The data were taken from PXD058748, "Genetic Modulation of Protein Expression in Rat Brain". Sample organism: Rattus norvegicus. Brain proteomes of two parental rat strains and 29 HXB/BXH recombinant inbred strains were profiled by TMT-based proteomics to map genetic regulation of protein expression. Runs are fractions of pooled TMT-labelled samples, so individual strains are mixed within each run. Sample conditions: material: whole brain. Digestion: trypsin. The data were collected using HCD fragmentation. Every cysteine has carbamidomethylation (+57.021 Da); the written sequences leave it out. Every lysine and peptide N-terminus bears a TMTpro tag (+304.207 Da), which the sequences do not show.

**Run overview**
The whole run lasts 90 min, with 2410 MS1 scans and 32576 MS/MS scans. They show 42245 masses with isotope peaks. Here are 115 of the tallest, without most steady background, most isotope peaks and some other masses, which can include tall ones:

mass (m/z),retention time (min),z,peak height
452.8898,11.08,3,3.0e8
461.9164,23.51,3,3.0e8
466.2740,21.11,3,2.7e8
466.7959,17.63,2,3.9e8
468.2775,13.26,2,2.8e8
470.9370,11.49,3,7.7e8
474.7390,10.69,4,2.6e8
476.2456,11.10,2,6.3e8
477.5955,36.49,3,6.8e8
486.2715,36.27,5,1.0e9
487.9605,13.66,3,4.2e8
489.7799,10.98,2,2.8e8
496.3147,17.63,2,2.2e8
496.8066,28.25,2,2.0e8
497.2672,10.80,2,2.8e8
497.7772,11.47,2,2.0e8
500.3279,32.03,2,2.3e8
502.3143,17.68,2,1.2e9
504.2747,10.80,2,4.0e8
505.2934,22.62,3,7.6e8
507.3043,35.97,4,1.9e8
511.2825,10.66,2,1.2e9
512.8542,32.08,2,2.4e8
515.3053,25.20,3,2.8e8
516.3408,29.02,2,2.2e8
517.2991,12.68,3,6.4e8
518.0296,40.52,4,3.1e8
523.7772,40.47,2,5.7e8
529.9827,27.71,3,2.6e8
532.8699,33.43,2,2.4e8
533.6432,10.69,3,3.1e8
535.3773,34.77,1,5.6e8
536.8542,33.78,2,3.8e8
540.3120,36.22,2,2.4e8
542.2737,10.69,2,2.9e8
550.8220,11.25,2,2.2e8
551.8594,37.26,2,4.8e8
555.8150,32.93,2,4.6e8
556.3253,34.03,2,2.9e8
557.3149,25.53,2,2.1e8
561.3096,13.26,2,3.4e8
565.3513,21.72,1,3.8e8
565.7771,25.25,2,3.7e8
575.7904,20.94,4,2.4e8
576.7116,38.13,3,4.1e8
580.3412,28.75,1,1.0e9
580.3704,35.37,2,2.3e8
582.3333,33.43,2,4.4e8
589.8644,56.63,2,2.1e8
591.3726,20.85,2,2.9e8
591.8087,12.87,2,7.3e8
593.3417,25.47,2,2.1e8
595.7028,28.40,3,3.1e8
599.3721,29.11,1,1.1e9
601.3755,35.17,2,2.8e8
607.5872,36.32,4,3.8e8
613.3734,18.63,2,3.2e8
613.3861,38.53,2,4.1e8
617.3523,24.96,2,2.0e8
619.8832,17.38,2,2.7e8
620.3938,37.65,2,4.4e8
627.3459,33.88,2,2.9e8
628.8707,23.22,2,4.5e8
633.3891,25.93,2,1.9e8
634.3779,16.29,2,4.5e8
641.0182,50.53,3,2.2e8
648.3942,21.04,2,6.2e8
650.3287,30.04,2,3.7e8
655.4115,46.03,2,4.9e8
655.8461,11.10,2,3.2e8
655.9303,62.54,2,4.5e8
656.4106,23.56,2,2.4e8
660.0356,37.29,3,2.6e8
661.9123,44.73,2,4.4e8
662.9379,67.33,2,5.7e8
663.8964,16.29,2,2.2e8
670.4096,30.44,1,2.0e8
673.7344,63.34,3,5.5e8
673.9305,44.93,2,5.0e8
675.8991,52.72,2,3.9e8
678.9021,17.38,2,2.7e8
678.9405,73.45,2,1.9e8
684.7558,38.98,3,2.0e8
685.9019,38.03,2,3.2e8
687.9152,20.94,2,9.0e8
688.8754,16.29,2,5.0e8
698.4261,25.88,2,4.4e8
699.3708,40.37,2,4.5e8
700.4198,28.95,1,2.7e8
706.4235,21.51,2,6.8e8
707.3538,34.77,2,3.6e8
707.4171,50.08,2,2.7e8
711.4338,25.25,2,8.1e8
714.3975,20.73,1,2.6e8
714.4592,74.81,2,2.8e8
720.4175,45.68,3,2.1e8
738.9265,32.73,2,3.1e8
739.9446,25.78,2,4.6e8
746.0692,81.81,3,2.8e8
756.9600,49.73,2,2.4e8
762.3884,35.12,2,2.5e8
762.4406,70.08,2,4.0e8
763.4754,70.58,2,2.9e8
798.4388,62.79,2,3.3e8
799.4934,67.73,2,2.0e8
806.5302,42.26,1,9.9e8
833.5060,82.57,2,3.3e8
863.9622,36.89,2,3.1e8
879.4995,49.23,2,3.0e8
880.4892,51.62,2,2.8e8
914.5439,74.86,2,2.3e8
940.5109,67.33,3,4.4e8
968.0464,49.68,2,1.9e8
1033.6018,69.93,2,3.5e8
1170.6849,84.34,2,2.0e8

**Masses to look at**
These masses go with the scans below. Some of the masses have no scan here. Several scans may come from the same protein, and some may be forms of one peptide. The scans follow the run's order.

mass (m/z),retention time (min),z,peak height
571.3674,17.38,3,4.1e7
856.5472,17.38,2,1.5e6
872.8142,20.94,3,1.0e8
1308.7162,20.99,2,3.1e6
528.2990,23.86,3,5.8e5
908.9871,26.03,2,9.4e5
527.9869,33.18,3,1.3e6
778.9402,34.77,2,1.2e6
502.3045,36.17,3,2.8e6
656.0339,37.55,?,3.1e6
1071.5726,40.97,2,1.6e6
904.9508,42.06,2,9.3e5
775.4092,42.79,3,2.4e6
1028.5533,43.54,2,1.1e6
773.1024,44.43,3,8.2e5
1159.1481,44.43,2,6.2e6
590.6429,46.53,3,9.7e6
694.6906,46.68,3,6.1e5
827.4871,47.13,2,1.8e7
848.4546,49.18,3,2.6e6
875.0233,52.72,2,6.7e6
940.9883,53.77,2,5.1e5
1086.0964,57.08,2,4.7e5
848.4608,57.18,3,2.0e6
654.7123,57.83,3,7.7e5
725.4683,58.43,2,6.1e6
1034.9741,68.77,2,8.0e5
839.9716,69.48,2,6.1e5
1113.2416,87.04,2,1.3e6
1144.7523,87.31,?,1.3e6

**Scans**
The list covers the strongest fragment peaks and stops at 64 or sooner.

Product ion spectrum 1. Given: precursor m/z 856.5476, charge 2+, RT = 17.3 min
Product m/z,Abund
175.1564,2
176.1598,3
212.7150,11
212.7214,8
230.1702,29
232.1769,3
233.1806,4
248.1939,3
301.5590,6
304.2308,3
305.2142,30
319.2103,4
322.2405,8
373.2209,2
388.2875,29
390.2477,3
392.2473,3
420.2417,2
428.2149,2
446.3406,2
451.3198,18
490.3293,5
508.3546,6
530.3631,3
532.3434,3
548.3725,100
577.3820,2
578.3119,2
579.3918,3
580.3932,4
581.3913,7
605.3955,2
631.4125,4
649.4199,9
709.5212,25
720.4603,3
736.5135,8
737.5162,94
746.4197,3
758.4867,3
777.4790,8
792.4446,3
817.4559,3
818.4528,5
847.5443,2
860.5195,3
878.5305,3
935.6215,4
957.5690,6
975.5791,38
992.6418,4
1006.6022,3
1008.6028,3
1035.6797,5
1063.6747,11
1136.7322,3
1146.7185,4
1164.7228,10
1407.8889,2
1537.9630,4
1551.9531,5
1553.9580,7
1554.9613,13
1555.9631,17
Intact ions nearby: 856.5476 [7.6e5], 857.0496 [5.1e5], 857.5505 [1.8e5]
Sequence: KPTGATPK
Confidence: 0.99
Source protein: Histone H1.5 (H1-5, D3ZBN0)
Peaks accounted for: 548.3725 -> y2, 737.5162 -> b1, 975.5791 -> y7, 305.2142 -> tag ion, 709.5212 -> a1, 451.3198 -> y1, 1063.6747 -> b5, 1164.7228 -> b6, 649.4199 -> y3, 777.4790 -> y5, 957.5690 -> y7-H2O, 1035.6797 -> a5, 992.6418 -> b4, 935.6215 -> b3, 631.4125 -> y3-H2O, 1146.7185 -> b6-H2O, 720.4603 -> y4, 1136.7322 -> a6, 532.3434 -> b5^2, 860.5195 -> y6-H2O, 530.3631 -> y2-H2O, 878.5305 -> y6, 847.5443 -> parent-H2O^2, 428.2149 -> internal-PTGAT

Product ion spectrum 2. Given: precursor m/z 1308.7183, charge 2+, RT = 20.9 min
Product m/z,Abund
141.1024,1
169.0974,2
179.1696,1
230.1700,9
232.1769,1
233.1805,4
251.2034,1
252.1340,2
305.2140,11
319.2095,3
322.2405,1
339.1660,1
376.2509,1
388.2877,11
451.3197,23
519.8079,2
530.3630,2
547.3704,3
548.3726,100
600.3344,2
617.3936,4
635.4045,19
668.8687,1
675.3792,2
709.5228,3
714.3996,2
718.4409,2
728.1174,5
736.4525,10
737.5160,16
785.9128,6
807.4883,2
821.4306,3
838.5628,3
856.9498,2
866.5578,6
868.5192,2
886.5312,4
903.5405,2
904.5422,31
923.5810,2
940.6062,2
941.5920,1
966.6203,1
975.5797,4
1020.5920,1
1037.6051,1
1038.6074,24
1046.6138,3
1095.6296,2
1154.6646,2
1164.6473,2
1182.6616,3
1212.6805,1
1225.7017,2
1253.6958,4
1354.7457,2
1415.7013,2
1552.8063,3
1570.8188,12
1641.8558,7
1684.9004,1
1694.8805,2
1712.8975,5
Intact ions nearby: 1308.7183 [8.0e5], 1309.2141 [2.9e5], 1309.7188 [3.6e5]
Sequence: KEGDGSATTDAAPATSPK
Confidence: 0.99
Source protein: Neuromodulin (Gap43, P07936)
Peaks accounted for: 548.3726 -> y2, 904.5422 -> y6, 1038.6074 -> b4, 451.3197 -> y1, 635.4045 -> y3, 737.5160 -> b1, 1570.8188 -> b10, 305.2140 -> tag ion, 736.4525 -> y4, 1641.8558 -> b11, 866.5578 -> b2, 785.9128 -> b10^2, 1712.8975 -> b12, 975.5797 -> y7, 886.5312 -> y6-H2O, 617.3936 -> y3-H2O, 1253.6958 -> b7, 821.4306 -> b11^2, 838.5628 -> a2, 709.5228 -> a1, 1552.8063 -> b10-H2O, 1046.6138 -> y8, 1182.6616 -> b6, 169.0974 -> internal-AP, 1154.6646 -> a6, 807.4883 -> y5, 923.5810 -> b3, 1225.7017 -> a7, 1354.7457 -> b8, 1694.8805 -> b12-H2O, 1095.6296 -> b5, 718.4409 -> y4-H2O, 1164.6473 -> b6-H2O, 530.3630 -> y2-H2O, 856.9498 -> b12^2, 1020.5920 -> b4-H2O, 1684.9004 -> a12, 141.1024 -> internal-AP-CO

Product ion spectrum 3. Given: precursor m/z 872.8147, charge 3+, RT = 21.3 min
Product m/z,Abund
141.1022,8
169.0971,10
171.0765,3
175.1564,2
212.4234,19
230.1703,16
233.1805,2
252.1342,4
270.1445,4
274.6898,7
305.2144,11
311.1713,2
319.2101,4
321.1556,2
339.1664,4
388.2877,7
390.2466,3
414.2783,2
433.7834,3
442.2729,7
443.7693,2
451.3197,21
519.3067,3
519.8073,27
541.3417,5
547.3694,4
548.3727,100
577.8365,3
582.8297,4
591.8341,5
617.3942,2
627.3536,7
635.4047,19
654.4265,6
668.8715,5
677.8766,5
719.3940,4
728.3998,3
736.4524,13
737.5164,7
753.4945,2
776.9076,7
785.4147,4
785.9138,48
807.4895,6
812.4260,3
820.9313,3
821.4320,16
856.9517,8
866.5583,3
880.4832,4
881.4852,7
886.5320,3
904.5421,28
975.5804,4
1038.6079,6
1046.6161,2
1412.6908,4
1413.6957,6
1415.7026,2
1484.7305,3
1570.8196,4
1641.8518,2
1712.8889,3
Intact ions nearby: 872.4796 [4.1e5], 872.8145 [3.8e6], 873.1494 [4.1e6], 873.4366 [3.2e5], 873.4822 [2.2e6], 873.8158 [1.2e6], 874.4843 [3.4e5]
Same neutral mass as scan 2, at another charge and at about the same time. Recurring here: scan 2's y1, y2, y3, y4, y5, y6, y7 and y8.
Sequence: KEGDGSATTDAAPATSPK
Confidence: 0.99
Source protein: Neuromodulin (Gap43, P07936)
Peaks accounted for: 548.3727 -> y2, 785.9138 -> b10^2, 904.5421 -> y6, 519.8073 -> b4^2, 451.3197 -> y1, 635.4047 -> y3, 821.4320 -> b11^2, 736.4524 -> y4, 305.2144 -> tag ion, 169.0971 -> internal-AP, 141.1022 -> internal-AP-CO, 856.9517 -> b12^2, 627.3536 -> b7^2, 274.6898 -> y2^2, 776.9076 -> b10-H2O^2, 737.5164 -> b1, 1038.6079 -> b4, 807.4895 -> y5, 677.8766 -> b8^2, 668.8715 -> b8-H2O^2, 591.8341 -> b6^2, 975.5804 -> y7, 252.1342 -> internal-PAT-H2O, 270.1445 -> internal-PAT, 1570.8196 -> b10, 719.3940 -> b9-H2O^2, 582.8297 -> b6-H2O^2, 886.5320 -> y6-H2O, 866.5583 -> b2, 812.4260 -> b11-H2O^2, 1712.8889 -> b12, 728.3998 -> b9^2, 433.7834 -> b2^2, 1641.8518 -> b11, 1046.6161 -> y8, 311.1713 -> internal-AAPA, 443.7693 -> y6-H2O^2, 617.3942 -> y3-H2O

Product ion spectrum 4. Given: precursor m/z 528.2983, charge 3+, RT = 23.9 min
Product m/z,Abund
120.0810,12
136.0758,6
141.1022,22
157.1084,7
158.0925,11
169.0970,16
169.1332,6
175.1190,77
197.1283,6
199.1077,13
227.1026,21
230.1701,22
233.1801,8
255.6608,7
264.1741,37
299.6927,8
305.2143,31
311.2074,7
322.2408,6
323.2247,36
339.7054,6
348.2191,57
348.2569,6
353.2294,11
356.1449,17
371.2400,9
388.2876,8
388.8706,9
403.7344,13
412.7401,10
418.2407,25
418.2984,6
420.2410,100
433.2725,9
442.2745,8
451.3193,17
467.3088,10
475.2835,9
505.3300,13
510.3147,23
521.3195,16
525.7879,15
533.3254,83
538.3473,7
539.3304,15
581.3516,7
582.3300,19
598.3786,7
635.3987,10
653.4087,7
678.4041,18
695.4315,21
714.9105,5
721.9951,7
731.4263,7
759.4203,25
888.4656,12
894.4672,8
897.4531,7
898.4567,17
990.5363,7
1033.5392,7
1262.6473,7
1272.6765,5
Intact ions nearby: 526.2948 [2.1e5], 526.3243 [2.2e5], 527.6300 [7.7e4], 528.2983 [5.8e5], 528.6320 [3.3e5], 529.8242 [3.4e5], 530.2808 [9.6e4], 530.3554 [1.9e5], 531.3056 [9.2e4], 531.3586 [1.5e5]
Sequence: DLPEEPAPVRR
Confidence: 0.99
Source protein: Leucine-rich PPR motif-containing protein, mitochondrial (Lrpprc, Q5SGE0)
Peaks accounted for: 420.2410 -> b1, 533.3254 -> b2, 175.1190 -> y1, 348.2191 -> y6^2, 264.1741 -> y4^2, 305.2143 -> tag ion, 759.4203 -> b4, 510.3147 -> y4-NH3, 141.1022 -> internal-PA-CO, 695.4315 -> y6, 227.1026 -> internal-PE, 582.3300 -> y10^2, 678.4041 -> y6-NH3, 356.1449 -> internal-PEE, 521.3195 -> internal-PAPVR, 169.0970 -> internal-PA, 525.7879 -> y9^2, 403.7344 -> y7-H2O^2, 505.3300 -> a2, 199.1077 -> internal-PE-CO, 888.4656 -> b5, 158.0925 -> y1-NH3, 353.2294 -> internal-PVR, 412.7401 -> y7^2, 299.6927 -> y5^2, 581.3516 -> y5-NH3, 1033.5392 -> y9-NH3, 598.3786 -> y5, 731.4263 -> a4, 157.1084 -> y1-H2O, 255.6608 -> y4-NH3^2, 197.1283 -> internal-PV, 169.1332 -> internal-PV-CO, 339.7054 -> y6-NH3^2

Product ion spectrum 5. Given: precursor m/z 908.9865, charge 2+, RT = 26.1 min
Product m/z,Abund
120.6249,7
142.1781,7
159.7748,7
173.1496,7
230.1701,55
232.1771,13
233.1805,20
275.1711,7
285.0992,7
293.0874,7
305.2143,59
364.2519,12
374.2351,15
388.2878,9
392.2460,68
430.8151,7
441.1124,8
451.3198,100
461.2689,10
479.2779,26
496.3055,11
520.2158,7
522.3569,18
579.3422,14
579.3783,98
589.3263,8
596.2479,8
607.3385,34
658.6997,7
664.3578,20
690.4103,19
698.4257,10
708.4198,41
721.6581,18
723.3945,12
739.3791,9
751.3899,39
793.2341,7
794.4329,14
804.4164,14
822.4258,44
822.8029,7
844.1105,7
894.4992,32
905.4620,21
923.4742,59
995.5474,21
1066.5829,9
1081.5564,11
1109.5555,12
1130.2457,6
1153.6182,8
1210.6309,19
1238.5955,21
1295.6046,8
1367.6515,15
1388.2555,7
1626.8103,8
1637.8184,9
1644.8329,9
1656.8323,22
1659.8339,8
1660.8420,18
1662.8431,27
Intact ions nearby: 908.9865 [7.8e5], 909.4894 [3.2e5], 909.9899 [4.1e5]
Sequence: SSQGSATWEGAK
Confidence: 0.99
Source protein: RING-type E3 ubiquitin transferase (Dzip3, D4A1V8)
Peaks accounted for: 451.3198 -> y1, 579.3783 -> y3, 392.2460 -> b1, 305.2143 -> tag ion, 923.4742 -> b7, 822.4258 -> b6, 708.4198 -> y4, 751.3899 -> b5, 607.3385 -> b3, 894.4992 -> y5, 479.2779 -> b2, 905.4620 -> b7-H2O, 995.5474 -> y6, 1238.5955 -> b9, 664.3578 -> b4, 1210.6309 -> y9, 690.4103 -> y4-H2O, 522.3569 -> y2, 794.4329 -> a6, 579.3422 -> a3, 804.4164 -> b6-H2O, 723.3945 -> a5, 1109.5555 -> b8, 364.2519 -> a1, 1081.5564 -> a8, 461.2689 -> b2-H2O, 1066.5829 -> y7, 589.3263 -> b3-H2O, 1153.6182 -> y8

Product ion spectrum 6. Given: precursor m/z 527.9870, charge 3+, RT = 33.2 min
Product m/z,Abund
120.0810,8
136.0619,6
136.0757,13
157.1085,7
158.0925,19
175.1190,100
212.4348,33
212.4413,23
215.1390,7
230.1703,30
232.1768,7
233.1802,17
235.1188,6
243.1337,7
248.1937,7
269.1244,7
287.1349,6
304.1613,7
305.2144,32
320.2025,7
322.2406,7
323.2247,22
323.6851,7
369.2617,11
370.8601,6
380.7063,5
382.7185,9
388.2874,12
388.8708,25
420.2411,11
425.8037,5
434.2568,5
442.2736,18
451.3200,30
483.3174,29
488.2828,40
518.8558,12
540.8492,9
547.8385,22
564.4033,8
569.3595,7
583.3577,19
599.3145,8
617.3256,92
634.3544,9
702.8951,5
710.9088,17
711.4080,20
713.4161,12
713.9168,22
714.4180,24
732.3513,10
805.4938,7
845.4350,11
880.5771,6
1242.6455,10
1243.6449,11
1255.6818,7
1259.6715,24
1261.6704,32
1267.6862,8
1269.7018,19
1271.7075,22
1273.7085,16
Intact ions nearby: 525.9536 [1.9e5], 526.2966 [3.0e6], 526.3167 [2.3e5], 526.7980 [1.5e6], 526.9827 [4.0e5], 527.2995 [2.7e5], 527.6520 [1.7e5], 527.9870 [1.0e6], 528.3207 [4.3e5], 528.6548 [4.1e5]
Sequence: KIDEALER
Confidence: 0.99
Source protein: Dystrophin (Dmd, P11530)
Peaks accounted for: 175.1190 -> y1, 617.3256 -> y5, 488.2828 -> y4, 305.2144 -> tag ion, 483.3174 -> b3^2, 547.8385 -> b4^2, 583.3577 -> b5^2, 158.0925 -> y1-NH3, 369.2617 -> b1^2, 845.4350 -> y7, 732.3513 -> y6, 599.3145 -> y5-H2O, 304.1613 -> y2, 157.1085 -> y1-H2O, 287.1349 -> y2-NH3, 425.8037 -> b2^2

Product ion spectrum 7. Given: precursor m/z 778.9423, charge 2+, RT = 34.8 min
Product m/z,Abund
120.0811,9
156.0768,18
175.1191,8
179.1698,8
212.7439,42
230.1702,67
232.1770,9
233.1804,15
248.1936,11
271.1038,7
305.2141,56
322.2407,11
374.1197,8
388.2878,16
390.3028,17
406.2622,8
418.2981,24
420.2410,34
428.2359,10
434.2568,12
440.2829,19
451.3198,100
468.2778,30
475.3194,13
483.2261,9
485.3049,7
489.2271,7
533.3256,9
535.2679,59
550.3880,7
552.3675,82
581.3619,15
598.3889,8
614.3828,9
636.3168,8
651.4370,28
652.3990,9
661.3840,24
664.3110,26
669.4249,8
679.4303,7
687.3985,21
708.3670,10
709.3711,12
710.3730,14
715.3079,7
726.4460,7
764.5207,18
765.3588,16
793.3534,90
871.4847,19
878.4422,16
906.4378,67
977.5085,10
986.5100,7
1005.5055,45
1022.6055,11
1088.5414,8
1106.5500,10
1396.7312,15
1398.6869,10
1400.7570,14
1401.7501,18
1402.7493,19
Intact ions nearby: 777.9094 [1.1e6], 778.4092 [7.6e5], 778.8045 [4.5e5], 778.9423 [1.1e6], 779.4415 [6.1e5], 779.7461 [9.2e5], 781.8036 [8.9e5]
Sequence: DDEELVTK
Confidence: 0.90
Source protein: Calcium homeostasis modulator protein 2 (Calhm2, Q5RJQ8)
Peaks accounted for: 451.3198 -> y1, 793.3534 -> b4, 552.3675 -> y2, 906.4378 -> b5, 535.2679 -> b2, 305.2141 -> tag ion, 1005.5055 -> b6, 420.2410 -> b1, 651.4370 -> y3, 664.3110 -> b3, 764.5207 -> y4, 878.4422 -> a5, 765.3588 -> a4, 1022.6055 -> y6, 1106.5500 -> b7, 977.5085 -> a6, 1088.5414 -> b7-H2O, 374.1197 -> internal-DEE, 636.3168 -> a3

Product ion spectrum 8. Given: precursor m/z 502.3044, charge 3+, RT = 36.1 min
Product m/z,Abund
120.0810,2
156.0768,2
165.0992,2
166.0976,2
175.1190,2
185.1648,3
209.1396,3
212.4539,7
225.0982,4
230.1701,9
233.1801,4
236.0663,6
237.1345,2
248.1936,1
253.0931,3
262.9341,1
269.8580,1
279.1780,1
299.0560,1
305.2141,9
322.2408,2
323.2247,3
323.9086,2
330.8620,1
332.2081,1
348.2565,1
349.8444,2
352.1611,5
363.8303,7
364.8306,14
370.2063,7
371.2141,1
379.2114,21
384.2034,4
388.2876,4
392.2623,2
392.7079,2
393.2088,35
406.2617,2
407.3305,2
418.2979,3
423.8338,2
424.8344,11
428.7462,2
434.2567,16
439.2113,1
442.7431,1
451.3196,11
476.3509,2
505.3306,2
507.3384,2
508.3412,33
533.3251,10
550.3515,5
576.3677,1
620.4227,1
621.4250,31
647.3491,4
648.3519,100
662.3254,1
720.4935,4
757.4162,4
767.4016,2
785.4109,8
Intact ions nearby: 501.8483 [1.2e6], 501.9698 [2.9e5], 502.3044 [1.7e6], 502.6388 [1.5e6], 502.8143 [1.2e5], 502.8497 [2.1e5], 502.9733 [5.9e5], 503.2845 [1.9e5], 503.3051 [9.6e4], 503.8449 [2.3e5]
Sequence: EVDHVLGK
Confidence: 0.99
Source protein: Cytochrome P450 20A1 (Cyp20a1, Q6P7D4)
Peaks accounted for: 648.3519 -> b3, 393.2088 -> b4^2, 508.3412 -> y2, 621.4250 -> y3, 434.2567 -> b1, 451.3196 -> y1, 533.3251 -> b2, 305.2141 -> tag ion, 785.4109 -> b4, 352.1611 -> internal-VDH, 225.0982 -> internal-DH-CO, 384.2034 -> b4-H2O^2, 720.4935 -> y4, 757.4162 -> a4, 209.1396 -> internal-HV-CO, 253.0931 -> internal-DH, 237.1345 -> internal-HV, 406.2617 -> a1, 767.4016 -> b4-H2O, 505.3306 -> a2, 442.7431 -> b5^2

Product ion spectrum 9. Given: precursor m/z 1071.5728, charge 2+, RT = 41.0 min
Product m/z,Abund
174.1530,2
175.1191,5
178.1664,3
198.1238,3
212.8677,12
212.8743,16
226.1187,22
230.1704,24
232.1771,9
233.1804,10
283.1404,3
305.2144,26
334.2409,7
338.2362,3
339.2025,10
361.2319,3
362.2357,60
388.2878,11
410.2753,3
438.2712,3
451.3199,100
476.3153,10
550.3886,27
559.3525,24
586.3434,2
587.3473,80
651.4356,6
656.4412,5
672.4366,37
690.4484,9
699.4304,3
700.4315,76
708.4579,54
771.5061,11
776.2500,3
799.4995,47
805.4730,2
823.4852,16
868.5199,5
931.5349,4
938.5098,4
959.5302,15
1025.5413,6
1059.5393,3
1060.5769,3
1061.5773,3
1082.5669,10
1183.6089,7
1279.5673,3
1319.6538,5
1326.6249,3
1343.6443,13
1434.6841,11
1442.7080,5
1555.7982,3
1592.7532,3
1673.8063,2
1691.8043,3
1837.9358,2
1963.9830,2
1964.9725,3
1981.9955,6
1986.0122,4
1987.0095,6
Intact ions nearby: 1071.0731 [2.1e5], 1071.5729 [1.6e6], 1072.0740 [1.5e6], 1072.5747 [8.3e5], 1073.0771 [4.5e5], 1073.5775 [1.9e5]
Sequence: GPQLVCTGSDDGTVK
Confidence: 0.99
Source protein: U5 small nuclear ribonucleoprotein 40 kDa protein (Snrnp40, D4A944)
Peaks accounted for: 451.3199 -> y1, 587.3473 -> b3, 700.4315 -> b4, 362.2357 -> b1, 708.4579 -> y4, 799.4995 -> b5, 672.4366 -> a4, 550.3886 -> y2, 305.2144 -> tag ion, 559.3525 -> a3, 226.1187 -> internal-PQ, 823.4852 -> y5, 959.5302 -> b6, 1343.6443 -> y10, 1434.6841 -> b11, 771.5061 -> a5, 1082.5669 -> y8, 339.2025 -> internal-PQL, 690.4484 -> y4-H2O, 1183.6089 -> y9, 334.2409 -> a1, 651.4356 -> y3, 1025.5413 -> y7, 1319.6538 -> b10, 1442.7080 -> y11, 938.5098 -> y6, 931.5349 -> a6, 198.1238 -> internal-PQ-CO, 438.2712 -> internal-PQLV, 1061.5773 -> b7 13C, 1060.5769 -> b7, 1326.6249 -> y10-NH3, 1555.7982 -> y12, 1592.7532 -> b13, 1673.8063 -> b14-H2O, 805.4730 -> y5-H2O

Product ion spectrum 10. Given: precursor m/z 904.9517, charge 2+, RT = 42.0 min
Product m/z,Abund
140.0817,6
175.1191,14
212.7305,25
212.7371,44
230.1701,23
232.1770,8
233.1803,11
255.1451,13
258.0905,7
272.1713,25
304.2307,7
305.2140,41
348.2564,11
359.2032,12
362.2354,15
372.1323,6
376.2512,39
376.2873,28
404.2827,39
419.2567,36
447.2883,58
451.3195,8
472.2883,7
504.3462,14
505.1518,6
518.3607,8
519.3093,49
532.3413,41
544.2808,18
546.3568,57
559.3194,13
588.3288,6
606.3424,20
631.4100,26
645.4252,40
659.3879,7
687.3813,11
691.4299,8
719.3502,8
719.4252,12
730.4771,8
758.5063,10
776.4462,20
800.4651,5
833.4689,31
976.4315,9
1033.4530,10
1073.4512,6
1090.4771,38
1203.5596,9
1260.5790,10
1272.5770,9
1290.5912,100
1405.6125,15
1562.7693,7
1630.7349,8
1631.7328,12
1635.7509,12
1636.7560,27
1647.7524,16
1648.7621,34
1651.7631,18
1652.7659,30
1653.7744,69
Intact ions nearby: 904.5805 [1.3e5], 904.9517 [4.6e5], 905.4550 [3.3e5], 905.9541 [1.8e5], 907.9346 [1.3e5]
Sequence: VDSLGGPCCSLSPR
Confidence: 0.99
Source protein: Phosphoinositide phospholipase C (Plch2, A0A8I6GE85)
Peaks accounted for: 1290.5912 -> y12, 519.3093 -> b2, 305.2140 -> tag ion, 404.2827 -> b1, 1090.4771 -> y10, 833.4689 -> b6, 376.2873 -> a1, 272.1713 -> y2, 606.3424 -> b3, 776.4462 -> b5, 1405.6125 -> y13, 175.1191 -> y1, 559.3194 -> y5, 255.1451 -> y2-NH3, 719.4252 -> b4, 359.2032 -> y3, 1033.4530 -> y9, 1203.5596 -> y11, 976.4315 -> y8, 1272.5770 -> y12-H2O, 691.4299 -> a4, 719.3502 -> y6, 472.2883 -> y4, 1073.4512 -> y10-NH3, 588.3288 -> b3-H2O, 372.1323 -> internal-GGPC, 505.1518 -> internal-PCCS

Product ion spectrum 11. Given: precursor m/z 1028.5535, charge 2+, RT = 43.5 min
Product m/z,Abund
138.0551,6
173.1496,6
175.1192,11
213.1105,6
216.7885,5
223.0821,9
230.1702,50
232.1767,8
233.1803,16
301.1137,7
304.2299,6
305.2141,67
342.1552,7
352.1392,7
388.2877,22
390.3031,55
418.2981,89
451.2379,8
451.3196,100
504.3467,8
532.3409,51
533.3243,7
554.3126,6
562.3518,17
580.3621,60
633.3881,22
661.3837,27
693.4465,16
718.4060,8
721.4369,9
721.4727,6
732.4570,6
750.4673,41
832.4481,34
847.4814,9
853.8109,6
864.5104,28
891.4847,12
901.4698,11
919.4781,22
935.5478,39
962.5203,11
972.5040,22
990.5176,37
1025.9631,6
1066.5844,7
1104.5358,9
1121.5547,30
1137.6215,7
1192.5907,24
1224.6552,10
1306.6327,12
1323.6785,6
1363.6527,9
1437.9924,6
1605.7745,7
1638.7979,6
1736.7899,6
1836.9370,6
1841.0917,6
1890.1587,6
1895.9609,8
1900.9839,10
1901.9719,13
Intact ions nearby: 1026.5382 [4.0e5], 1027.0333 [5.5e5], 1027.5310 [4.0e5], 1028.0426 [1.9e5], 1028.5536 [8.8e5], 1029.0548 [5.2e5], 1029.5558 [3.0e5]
Sequence: LNEGNSAMANGIEK
Confidence: 0.99
Source protein: Septin-9 (Septin9, Q9QZR6)
Peaks accounted for: 451.3196 -> y1, 418.2981 -> b1, 305.2141 -> tag ion, 580.3621 -> y2, 390.3031 -> a1, 532.3409 -> b2, 750.4673 -> y4, 935.5478 -> y6, 990.5176 -> b7, 832.4481 -> b5, 1121.5547 -> b8, 864.5104 -> y5, 661.3837 -> b3, 1192.5907 -> b9, 633.3881 -> a3, 972.5040 -> b7-H2O, 919.4781 -> b6, 562.3518 -> y2-H2O, 693.4465 -> y3, 891.4847 -> a6, 1306.6327 -> b10, 901.4698 -> b6-H2O, 962.5203 -> a7, 1224.6552 -> y9, 847.4814 -> y5-NH3, 1363.6527 -> b11, 1104.5358 -> b8-NH3, 504.3467 -> a2, 718.4060 -> b4, 1066.5844 -> y7, 301.1137 -> internal-NEG, 1605.7745 -> b13, 1137.6215 -> y8, 1638.7979 -> y13, 732.4570 -> y4-H2O

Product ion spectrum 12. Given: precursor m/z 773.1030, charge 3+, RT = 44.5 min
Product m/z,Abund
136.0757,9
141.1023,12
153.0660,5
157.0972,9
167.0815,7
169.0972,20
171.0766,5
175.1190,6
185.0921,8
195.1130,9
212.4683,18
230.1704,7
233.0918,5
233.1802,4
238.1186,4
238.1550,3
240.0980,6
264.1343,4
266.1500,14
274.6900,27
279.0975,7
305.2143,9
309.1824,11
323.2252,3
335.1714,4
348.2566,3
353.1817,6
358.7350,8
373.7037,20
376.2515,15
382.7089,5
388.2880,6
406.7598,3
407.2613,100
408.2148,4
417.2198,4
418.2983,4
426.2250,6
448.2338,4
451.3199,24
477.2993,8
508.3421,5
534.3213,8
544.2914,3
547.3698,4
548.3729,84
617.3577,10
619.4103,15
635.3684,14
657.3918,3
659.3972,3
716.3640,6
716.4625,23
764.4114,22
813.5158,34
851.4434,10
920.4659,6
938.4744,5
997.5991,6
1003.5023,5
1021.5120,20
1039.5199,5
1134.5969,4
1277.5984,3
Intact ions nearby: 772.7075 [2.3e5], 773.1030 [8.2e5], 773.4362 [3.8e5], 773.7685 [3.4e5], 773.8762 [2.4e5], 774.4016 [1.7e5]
Sequence: ATGTESSTIPAPSPPAPK
Confidence: 0.99
Source protein: CRACD like (Cracdl, A0A8I6AQQ3)
Peaks accounted for: 407.2613 -> y5^2, 548.3729 -> y2, 813.5158 -> y5, 274.6900 -> y2^2, 451.3199 -> y1, 716.4625 -> y4, 764.4114 -> b5, 1021.5120 -> b8-H2O, 169.0972 -> internal-PA, 619.4103 -> y3, 376.2515 -> b1, 266.1500 -> internal-PAP, 635.3684 -> b4, 141.1023 -> internal-PA-CO, 851.4434 -> b6, 617.3577 -> b4-H2O, 305.2143 -> tag ion, 195.1130 -> internal-PP, 157.0972 -> internal-PS-CO, 358.7350 -> y4^2, 534.3213 -> b3, 477.2993 -> b2, 185.0921 -> internal-PS, 167.0815 -> internal-PS-H2O, 920.4659 -> b7-H2O, 997.5991 -> y7, 353.1817 -> internal-PAPS, 1039.5199 -> b8, 938.4744 -> b7, 1134.5969 -> b9-H2O, 348.2566 -> a1

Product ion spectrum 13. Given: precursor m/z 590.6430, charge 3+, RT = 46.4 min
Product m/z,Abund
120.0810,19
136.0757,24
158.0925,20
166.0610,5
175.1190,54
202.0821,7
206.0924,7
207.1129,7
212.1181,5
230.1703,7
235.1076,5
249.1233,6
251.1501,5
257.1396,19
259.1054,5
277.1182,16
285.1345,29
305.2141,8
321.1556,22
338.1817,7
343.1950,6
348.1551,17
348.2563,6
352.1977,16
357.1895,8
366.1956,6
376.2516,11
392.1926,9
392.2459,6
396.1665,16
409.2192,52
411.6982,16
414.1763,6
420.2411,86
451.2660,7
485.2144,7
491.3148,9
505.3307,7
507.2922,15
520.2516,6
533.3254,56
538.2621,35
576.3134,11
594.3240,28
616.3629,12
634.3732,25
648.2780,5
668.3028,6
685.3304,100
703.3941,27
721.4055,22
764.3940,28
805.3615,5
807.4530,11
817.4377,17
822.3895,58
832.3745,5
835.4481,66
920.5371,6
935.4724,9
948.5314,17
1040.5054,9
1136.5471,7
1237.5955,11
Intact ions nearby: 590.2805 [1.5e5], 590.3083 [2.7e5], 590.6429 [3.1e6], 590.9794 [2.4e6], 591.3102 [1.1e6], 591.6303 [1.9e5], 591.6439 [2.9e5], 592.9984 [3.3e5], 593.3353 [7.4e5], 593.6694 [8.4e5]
Sequence: DITSNIHFEAYR
Confidence: 0.99
Source protein: Septin-9 (Septin9, Q9QZR6)
Peaks accounted for: 685.3304 -> y5, 420.2411 -> b1, 835.4481 -> b5, 822.3895 -> y6, 533.3254 -> b2, 175.1190 -> y1, 409.2192 -> y3, 538.2621 -> y4, 285.1345 -> internal-HF, 703.3941 -> b4-H2O, 634.3732 -> b3, 136.0757 -> imm. Y, 321.1556 -> y2-NH3, 721.4055 -> b4, 158.0925 -> y1-NH3, 257.1396 -> internal-HF-CO, 120.0810 -> imm. F, 348.1551 -> internal-FEA, 948.5314 -> b6, 817.4377 -> b5-H2O, 411.6982 -> y6^2, 396.1665 -> internal-HFE-H2O, 277.1182 -> internal-FE, 616.3629 -> b3-H2O, 807.4530 -> a5, 1237.5955 -> y10, 935.4724 -> y7, 392.1926 -> y3-NH3, 305.2141 -> tag ion, 207.1129 -> internal-AY-CO, 1136.5471 -> y9, 202.0821 -> internal-SN, 505.3307 -> a2, 485.2144 -> internal-HFEA, 338.1817 -> y2, 414.1763 -> internal-HFE, 392.2459 -> a1, 920.5371 -> a6, 249.1233 -> internal-FE-CO, 520.2516 -> y4-H2O, 668.3028 -> y5-NH3, 251.1501 -> internal-IH, 235.1076 -> internal-AY, 805.3615 -> y6-NH3, 259.1054 -> internal-FE-H2O

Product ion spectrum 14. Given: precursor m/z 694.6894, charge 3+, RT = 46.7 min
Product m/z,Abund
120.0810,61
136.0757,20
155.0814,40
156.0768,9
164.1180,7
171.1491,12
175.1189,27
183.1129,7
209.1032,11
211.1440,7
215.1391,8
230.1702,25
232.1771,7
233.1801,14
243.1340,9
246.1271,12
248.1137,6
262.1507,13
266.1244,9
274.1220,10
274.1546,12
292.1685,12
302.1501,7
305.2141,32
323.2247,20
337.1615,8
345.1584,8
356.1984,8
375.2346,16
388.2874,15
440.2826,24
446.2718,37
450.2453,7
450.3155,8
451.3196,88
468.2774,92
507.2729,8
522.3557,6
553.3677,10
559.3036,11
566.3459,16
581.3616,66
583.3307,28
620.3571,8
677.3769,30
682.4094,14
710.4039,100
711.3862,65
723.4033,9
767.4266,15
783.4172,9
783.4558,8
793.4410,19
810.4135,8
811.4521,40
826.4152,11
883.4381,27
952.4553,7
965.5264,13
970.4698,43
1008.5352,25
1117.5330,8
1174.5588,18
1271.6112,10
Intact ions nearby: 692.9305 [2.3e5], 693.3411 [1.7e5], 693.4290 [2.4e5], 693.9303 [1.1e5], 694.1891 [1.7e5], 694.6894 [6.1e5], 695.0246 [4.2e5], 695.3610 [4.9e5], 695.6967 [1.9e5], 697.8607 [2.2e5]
Sequence: YLETPGFSGDGAHALSR
Confidence: 0.99
Source protein: Valosin containing protein lysine methyltransferase (Vcpkmt, A0A8I5ZQ50)
Peaks accounted for: 710.4039 -> b3, 468.2774 -> b1, 581.3616 -> b2, 711.3862 -> y7, 120.0810 -> imm. F, 970.4698 -> y10, 811.4521 -> b4, 155.0814 -> internal-PG, 446.2718 -> y4, 305.2141 -> tag ion, 583.3307 -> y5, 883.4381 -> y9, 175.1189 -> y1, 440.2826 -> a1, 136.0757 -> imm. Y, 793.4410 -> b4-H2O, 1174.5588 -> y12, 375.2346 -> y3, 682.4094 -> a3, 965.5264 -> b6, 262.1507 -> y2, 292.1685 -> y5^2, 209.1032 -> internal-AH, 826.4152 -> y8, 1271.6112 -> y13, 553.3677 -> a2, 243.1340 -> internal-LE, 266.1244 -> internal-GAH, 215.1391 -> internal-LE-CO, 337.1615 -> internal-GAHA, 1117.5330 -> y11, 356.1984 -> y7^2, 783.4558 -> a4, 302.1501 -> internal-PGF, 952.4553 -> y10-H2O

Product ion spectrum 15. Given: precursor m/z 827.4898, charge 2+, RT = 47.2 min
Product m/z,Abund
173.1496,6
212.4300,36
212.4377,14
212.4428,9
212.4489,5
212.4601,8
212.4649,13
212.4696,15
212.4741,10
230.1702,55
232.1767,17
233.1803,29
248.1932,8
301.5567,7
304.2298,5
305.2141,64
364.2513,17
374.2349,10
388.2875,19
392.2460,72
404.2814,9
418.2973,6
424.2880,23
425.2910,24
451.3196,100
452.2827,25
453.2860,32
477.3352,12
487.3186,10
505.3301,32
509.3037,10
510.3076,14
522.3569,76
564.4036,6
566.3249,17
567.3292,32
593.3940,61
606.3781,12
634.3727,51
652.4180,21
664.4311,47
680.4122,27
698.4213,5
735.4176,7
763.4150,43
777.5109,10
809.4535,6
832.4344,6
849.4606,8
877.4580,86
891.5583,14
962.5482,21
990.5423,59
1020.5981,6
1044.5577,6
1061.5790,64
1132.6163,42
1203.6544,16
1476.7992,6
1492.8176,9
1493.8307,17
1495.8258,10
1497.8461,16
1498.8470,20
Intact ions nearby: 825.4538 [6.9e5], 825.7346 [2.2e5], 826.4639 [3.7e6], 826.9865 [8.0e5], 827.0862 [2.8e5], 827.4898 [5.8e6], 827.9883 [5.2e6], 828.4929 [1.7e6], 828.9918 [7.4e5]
Sequence: SLEENLAAAK
Confidence: 0.99
Source protein: Leucine zipper transcription factor-like protein 1 (Lztfl1, Q562C6)
Peaks accounted for: 451.3196 -> y1, 877.4580 -> b5, 522.3569 -> y2, 392.2460 -> b1, 305.2141 -> tag ion, 1061.5790 -> b7, 593.3940 -> y3, 990.5423 -> b6, 634.3727 -> b3, 664.4311 -> y4, 763.4150 -> b4, 1132.6163 -> b8, 505.3301 -> b2, 962.5482 -> a6, 364.2513 -> a1, 566.3249 -> y8-H2O^2, 1203.6544 -> b9, 891.5583 -> y6, 477.3352 -> a2, 606.3781 -> a3, 487.3186 -> b2-H2O, 777.5109 -> y5, 849.4606 -> a5, 735.4176 -> a4, 1044.5577 -> b7-NH3, 1020.5981 -> y7

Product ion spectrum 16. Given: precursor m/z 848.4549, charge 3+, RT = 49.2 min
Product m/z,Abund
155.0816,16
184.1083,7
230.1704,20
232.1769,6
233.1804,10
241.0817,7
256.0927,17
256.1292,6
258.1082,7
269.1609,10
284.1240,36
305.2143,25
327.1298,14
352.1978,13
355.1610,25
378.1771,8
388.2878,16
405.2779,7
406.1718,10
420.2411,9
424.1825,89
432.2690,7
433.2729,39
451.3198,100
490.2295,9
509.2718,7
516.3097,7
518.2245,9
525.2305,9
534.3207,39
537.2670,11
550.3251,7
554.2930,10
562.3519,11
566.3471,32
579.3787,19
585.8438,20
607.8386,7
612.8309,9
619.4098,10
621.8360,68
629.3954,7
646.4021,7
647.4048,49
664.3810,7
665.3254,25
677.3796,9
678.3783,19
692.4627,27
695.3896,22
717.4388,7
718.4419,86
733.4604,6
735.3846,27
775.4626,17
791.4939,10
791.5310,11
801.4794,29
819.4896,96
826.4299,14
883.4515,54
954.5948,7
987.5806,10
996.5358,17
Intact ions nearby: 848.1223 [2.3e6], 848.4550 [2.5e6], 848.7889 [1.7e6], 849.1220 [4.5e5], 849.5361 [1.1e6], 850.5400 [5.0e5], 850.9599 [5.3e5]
Sequence: QTLATPAM[Oxidation]GDIQIGMEDK
Confidence: 0.90
Source protein: Regulating synaptic membrane exocytosis protein 1 (Rims1, Q9JIR4)
Peaks accounted for: 451.3198 -> y1, 819.4896 -> b5, 718.4419 -> b4, 883.4515 -> y5, 647.4048 -> b3, 433.2729 -> b1, 534.3207 -> b2, 566.3471 -> y2, 801.4794 -> b5-H2O, 305.2143 -> tag ion, 695.3896 -> y3, 996.5358 -> y6, 826.4299 -> y4, 619.4098 -> a3, 791.4939 -> a5, 554.2930 -> y7-NH3^2, 987.5806 -> b7, 677.3796 -> y3-H2O, 516.3097 -> b2-H2O, 405.2779 -> a1, 629.3954 -> b3-H2O

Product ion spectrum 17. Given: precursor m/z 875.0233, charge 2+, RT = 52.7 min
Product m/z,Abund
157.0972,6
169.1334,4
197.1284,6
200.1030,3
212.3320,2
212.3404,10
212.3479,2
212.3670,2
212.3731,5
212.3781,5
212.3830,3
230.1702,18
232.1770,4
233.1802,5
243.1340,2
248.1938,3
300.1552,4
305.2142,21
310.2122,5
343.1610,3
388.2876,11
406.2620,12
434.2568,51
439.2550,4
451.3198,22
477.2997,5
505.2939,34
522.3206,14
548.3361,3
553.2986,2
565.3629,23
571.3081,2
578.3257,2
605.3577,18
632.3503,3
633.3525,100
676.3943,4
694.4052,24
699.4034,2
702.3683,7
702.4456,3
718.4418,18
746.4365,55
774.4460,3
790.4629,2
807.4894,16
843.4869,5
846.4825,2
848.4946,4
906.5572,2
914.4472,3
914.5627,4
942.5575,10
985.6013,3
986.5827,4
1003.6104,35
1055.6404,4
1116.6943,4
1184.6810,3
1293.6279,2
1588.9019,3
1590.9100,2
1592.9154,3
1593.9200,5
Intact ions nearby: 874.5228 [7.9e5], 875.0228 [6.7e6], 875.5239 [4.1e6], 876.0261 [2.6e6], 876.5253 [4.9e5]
Sequence: EAQLPVIENK
Confidence: 0.99
Source protein: Plasminogen (Plg, A0ABK0LPF3)
Peaks accounted for: 633.3525 -> b3, 746.4365 -> b4, 434.2568 -> b1, 1003.6104 -> y6, 505.2939 -> b2, 694.4052 -> y3, 565.3629 -> y2, 451.3198 -> y1, 305.2142 -> tag ion, 605.3577 -> a3, 718.4418 -> a4, 807.4894 -> y4, 406.2620 -> a1, 942.5575 -> b6, 197.1284 -> internal-PV, 477.2997 -> a2, 843.4869 -> b5, 310.2122 -> internal-LPV, 1116.6943 -> y7, 914.5627 -> a6, 986.5827 -> y6-NH3, 1055.6404 -> b7, 439.2550 -> internal-PVIE, 676.3943 -> y3-H2O, 169.1334 -> internal-PV-CO, 985.6013 -> y6-H2O, 200.1030 -> internal-AQ, 1184.6810 -> b8, 548.3361 -> y2-NH3, 553.2986 -> internal-PVIEN, 906.5572 -> y5, 243.1340 -> internal-IE, 790.4629 -> y4-NH3

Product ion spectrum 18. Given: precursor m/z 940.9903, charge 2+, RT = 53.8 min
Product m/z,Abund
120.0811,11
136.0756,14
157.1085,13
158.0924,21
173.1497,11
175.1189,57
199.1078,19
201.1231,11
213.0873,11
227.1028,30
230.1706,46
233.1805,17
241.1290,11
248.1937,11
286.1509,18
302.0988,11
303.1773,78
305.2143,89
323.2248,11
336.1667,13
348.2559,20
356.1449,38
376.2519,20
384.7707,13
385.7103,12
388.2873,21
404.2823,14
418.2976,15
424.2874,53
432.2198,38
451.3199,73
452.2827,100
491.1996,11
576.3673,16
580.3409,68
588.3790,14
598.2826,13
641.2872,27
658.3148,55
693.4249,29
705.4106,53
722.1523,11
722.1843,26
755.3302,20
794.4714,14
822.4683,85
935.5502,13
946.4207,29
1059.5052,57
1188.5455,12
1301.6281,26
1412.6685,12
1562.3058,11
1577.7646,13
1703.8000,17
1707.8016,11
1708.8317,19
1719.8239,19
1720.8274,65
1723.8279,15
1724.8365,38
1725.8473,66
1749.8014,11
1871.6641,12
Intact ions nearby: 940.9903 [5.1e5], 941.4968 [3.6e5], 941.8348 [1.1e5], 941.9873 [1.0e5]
Sequence: FQLEISSNPEEQR
Confidence: 0.99
Source protein: Ribosomal protein S6 kinase related (Bltp2, F1LSX1)
Peaks accounted for: 452.2827 -> b1, 305.2143 -> tag ion, 822.4683 -> b4, 303.1773 -> y2, 580.3409 -> b2, 175.1189 -> y1, 1059.5052 -> y9, 658.3148 -> y5, 424.2874 -> a1, 356.1449 -> internal-PEE, 432.2198 -> y3, 227.1028 -> internal-PE, 946.4207 -> y8, 693.4249 -> b3, 641.2872 -> y5-NH3, 1301.6281 -> y11, 158.0924 -> y1-NH3, 755.3302 -> y6-NH3, 199.1078 -> internal-PE-CO, 286.1509 -> y2-NH3, 794.4714 -> a4, 157.1085 -> y1-H2O, 935.5502 -> b5, 1188.5455 -> y10, 1412.6685 -> y12-NH3, 120.0811 -> imm. F, 201.1231 -> internal-IS

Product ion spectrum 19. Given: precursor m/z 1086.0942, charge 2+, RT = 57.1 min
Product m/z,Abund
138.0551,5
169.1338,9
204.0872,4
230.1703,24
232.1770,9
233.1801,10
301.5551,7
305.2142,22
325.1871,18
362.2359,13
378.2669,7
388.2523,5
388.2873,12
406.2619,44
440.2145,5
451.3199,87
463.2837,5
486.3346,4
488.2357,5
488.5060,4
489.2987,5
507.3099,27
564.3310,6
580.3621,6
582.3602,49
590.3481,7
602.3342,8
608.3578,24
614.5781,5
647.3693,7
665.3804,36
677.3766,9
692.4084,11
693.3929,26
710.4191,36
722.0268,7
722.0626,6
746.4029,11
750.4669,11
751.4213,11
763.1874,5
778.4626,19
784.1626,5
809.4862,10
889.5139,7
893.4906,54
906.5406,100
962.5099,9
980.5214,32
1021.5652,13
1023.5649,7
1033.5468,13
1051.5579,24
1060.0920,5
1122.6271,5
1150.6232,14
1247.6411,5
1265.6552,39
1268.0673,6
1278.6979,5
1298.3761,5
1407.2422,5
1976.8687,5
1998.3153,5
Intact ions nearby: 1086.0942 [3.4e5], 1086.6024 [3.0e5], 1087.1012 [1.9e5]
Sequence: TTTGLDSAVDPVQMK
Confidence: 0.99
Source protein: ATP-dependent zinc metalloprotease YME1L1 (Yme1l1, Q925S8)
Peaks accounted for: 906.5406 -> y5, 451.3199 -> y1, 893.4906 -> b6, 582.3602 -> y2, 406.2619 -> b1, 1265.6552 -> b10, 665.3804 -> b4, 710.4191 -> y3, 980.5214 -> b7, 507.3099 -> b2, 693.3929 -> y3-NH3, 608.3578 -> b3, 1051.5579 -> b8, 305.2142 -> tag ion, 778.4626 -> b5, 325.1871 -> internal-PVQ, 1150.6232 -> b9, 1021.5652 -> y6, 1033.5468 -> b8-H2O, 750.4669 -> a5, 692.4084 -> y3-H2O, 809.4862 -> y4, 962.5099 -> b7-H2O, 647.3693 -> b4-H2O, 378.2669 -> a1, 590.3481 -> b3-H2O, 1023.5649 -> a8, 889.5139 -> y5-NH3, 580.3621 -> a3, 1278.6979 -> y9, 1247.6411 -> b10-H2O, 1122.6271 -> a9, 440.2145 -> internal-DPVQ, 489.2987 -> b2-H2O

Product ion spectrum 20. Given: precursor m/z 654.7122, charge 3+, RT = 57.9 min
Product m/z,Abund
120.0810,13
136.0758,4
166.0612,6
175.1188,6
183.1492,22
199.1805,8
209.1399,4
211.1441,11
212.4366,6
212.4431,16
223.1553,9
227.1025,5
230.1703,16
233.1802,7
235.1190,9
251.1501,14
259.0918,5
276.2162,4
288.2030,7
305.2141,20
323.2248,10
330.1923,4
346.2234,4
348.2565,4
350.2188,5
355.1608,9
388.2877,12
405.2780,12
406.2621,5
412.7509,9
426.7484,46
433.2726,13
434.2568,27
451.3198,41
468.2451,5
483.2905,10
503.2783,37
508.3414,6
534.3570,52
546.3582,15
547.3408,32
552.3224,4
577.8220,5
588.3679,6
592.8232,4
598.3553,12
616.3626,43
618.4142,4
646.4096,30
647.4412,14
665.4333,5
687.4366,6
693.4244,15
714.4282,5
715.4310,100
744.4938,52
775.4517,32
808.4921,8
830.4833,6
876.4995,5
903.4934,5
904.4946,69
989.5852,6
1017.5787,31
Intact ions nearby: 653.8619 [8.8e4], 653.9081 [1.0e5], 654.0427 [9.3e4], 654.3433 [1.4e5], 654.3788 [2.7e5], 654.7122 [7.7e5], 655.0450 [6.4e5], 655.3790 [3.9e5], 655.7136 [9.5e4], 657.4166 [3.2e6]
Sequence: ELVEELHPLM[Oxidation]K
Confidence: 0.99
Source protein: FRY microtubule binding protein (Fry, A0A096MKB4)
Peaks accounted for: 904.4946 -> b5, 744.4938 -> y4-CH4SO, 534.3570 -> y2-CH4SO, 451.3198 -> y1, 775.4517 -> b4, 547.3408 -> b2, 1017.5787 -> b6, 646.4096 -> b3, 434.2568 -> b1, 305.2141 -> tag ion, 693.4244 -> y3-H2O, 647.4412 -> y3-CH4SO, 598.3553 -> y2, 808.4921 -> y4, 989.5852 -> a6, 577.8220 -> b7^2, 406.2621 -> a1, 876.4995 -> a5, 618.4142 -> a3

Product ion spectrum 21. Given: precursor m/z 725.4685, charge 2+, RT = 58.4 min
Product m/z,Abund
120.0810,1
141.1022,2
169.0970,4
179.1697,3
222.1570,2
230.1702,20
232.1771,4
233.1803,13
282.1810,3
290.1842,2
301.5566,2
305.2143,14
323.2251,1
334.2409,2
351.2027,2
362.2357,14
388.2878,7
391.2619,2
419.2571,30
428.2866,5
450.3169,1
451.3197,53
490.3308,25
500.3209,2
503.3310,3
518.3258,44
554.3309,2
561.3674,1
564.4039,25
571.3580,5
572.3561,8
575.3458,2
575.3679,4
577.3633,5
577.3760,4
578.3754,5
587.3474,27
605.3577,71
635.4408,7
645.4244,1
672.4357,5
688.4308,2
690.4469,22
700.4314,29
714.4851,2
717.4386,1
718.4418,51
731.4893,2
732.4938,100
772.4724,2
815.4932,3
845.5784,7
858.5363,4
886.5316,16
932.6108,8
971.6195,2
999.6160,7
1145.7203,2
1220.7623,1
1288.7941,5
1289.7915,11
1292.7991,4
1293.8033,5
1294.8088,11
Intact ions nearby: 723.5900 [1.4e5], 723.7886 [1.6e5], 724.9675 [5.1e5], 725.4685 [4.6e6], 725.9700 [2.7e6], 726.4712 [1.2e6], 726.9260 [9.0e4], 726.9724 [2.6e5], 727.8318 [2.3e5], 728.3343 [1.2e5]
Sequence: GGVSLPALK
Confidence: 0.99
Source protein: Histone H1.5 (H1-5, D3ZBN0)
Peaks accounted for: 732.4938 -> y4, 605.3577 -> b4, 451.3197 -> y1, 718.4418 -> b5, 518.3258 -> b3, 419.2571 -> b2, 700.4314 -> b5-H2O, 587.3474 -> b4-H2O, 490.3308 -> a3, 564.4039 -> y2, 690.4469 -> a5, 886.5316 -> b7, 362.2357 -> b1, 305.2143 -> tag ion, 932.6108 -> y6, 999.6160 -> b8, 845.5784 -> y5, 635.4408 -> y3, 577.3633 -> a4, 169.0970 -> internal-PA, 858.5363 -> a7, 815.4932 -> b6, 282.1810 -> internal-LPA, 714.4851 -> y4-H2O, 391.2619 -> a2, 971.6195 -> a8, 334.2409 -> a1, 141.1022 -> internal-PA-CO

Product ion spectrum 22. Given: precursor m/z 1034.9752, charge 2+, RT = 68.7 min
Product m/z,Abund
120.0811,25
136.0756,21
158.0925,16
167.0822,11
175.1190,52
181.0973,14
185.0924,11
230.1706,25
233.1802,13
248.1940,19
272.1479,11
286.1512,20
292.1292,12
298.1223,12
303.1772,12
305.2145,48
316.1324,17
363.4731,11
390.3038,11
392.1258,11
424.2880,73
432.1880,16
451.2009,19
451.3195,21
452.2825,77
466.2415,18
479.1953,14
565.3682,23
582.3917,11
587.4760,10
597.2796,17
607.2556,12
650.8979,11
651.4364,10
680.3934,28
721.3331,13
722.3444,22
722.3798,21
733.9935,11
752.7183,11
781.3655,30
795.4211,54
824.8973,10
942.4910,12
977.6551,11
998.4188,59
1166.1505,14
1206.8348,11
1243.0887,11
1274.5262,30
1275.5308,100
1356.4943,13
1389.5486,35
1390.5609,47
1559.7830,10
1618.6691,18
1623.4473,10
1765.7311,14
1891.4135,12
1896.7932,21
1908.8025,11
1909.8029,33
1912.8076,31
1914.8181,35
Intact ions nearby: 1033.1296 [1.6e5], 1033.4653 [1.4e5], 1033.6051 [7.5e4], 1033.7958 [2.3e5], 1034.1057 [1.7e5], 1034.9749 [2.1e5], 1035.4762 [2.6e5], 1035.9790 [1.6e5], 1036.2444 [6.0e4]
Sequence: FLDDFEGCPSMYQR
Confidence: 0.99
Source protein: Gamma-glutamylaminecyclotransferase (Ggact, Q4KM86)
Peaks accounted for: 452.2825 -> b1, 424.2880 -> a1, 998.4188 -> y8, 795.4211 -> b4, 175.1190 -> y1, 305.2145 -> tag ion, 1390.5609 -> y11 13C, 1389.5486 -> y11, 781.3655 -> y6, 1274.5262 -> y10, 680.3934 -> b3, 120.0811 -> imm. F, 565.3682 -> b2, 136.0756 -> imm. Y, 286.1512 -> y2-NH3, 466.2415 -> y3, 316.1324 -> internal-PSM, 597.2796 -> y4, 158.0925 -> y1-NH3, 479.1953 -> internal-PSMY, 303.1772 -> y2, 292.1292 -> internal-YQ, 298.1223 -> internal-PSM-H2O, 607.2556 -> internal-PSMYQ, 942.4910 -> b5, 185.0924 -> internal-PS, 167.0822 -> internal-PS-H2O

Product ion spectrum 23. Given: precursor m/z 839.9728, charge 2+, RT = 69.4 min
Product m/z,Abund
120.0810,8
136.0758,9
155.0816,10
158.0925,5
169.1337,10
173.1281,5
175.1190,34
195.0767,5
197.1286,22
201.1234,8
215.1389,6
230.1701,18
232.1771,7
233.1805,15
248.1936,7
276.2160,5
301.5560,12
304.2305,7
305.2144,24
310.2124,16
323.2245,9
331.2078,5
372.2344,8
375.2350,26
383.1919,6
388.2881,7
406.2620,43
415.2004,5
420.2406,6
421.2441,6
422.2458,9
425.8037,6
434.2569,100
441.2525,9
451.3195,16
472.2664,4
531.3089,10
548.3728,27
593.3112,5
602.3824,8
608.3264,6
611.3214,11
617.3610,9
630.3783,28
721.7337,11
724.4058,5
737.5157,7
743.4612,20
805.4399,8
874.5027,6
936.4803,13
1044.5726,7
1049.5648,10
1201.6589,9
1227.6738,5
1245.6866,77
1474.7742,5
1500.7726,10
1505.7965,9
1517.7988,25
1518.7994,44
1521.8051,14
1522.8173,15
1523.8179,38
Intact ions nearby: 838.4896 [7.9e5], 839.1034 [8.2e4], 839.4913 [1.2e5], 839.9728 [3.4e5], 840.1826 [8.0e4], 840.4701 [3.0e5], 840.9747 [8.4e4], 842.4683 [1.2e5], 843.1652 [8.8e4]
Sequence: EPVIMSTLETVR
Confidence: 0.99
Source protein: Dystrophin (Dmd, P11530)
Peaks accounted for: 434.2569 -> b1, 1245.6866 -> y11, 406.2620 -> a1, 175.1190 -> y1, 630.3783 -> b3, 375.2350 -> y3, 305.2144 -> tag ion, 197.1286 -> internal-PV, 743.4612 -> b4, 310.2124 -> internal-PVI, 936.4803 -> y8, 1049.5648 -> y9, 531.3089 -> b2, 169.1337 -> internal-PV-CO, 441.2525 -> internal-PVIM, 617.3610 -> y5, 805.4399 -> y7, 602.3824 -> a3, 201.1234 -> internal-TV, 1044.5726 -> b7-H2O, 874.5027 -> b5, 215.1389 -> internal-TL, 1227.6738 -> y11-H2O, 173.1281 -> internal-TV-CO, 158.0925 -> y1-NH3

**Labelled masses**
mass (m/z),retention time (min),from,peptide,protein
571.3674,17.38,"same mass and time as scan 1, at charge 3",KPTGATPK,H1-5
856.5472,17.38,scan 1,KPTGATPK,H1-5
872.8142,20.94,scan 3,KEGDGSATTDAAPATSPK,Gap43
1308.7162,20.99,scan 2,KEGDGSATTDAAPATSPK,Gap43
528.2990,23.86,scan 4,DLPEEPAPVRR,Lrpprc
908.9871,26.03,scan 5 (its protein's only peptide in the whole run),SSQGSATWEGAK,Dzip3 (rests on one peptide)
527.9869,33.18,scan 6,KIDEALER,Dmd
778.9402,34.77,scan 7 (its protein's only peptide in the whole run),DDEELVTK,Calhm2 (rests on one peptide)
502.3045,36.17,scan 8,EVDHVLGK,Cyp20a1
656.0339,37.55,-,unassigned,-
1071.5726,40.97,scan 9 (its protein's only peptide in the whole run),GPQLVCTGSDDGTVK,Snrnp40 (rests on one peptide)
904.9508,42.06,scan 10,VDSLGGPCCSLSPR,Plch2
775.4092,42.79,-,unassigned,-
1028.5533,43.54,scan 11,LNEGNSAMANGIEK,Septin9
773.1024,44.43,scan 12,ATGTESSTIPAPSPPAPK,Cracdl
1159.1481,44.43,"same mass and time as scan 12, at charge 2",ATGTESSTIPAPSPPAPK,Cracdl
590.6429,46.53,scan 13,DITSNIHFEAYR,Septin9
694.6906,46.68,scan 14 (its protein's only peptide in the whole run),YLETPGFSGDGAHALSR,Vcpkmt (rests on one peptide)
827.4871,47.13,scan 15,SLEENLAAAK,Lztfl1
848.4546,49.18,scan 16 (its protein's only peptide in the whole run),QTLATPAM[Oxidation]GDIQIGMEDK,Rims1 (rests on one peptide)
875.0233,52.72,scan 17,EAQLPVIENK,Plg
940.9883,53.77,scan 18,FQLEISSNPEEQR,Bltp2
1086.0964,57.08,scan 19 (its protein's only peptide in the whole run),TTTGLDSAVDPVQMK,Yme1l1 (rests on one peptide)
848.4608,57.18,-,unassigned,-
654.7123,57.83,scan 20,ELVEELHPLM[Oxidation]K,Fry
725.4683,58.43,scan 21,GGVSLPALK,H1-5
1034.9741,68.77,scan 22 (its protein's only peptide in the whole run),FLDDFEGCPSMYQR,Ggact (rests on one peptide)
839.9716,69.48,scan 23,EPVIMSTLETVR,Dmd
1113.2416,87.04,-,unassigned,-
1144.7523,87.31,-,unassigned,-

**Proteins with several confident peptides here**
- Scans 1 and 21: 2 peptides of Histone H1.5 (H1-5, D3ZBN0). These scans cover residues 54-62 and 129-136 of its 222 residues.
- Scans 6 and 23: 2 peptides of Dystrophin (Dmd, P11530). These scans cover residues 2851-2862 and 2920-2927 of its 3677 residues.
- Scans 11 and 13: 2 peptides of Septin-9 (Septin9, Q9QZR6). These scans cover residues 529-540 and 544-557 of its 564 residues.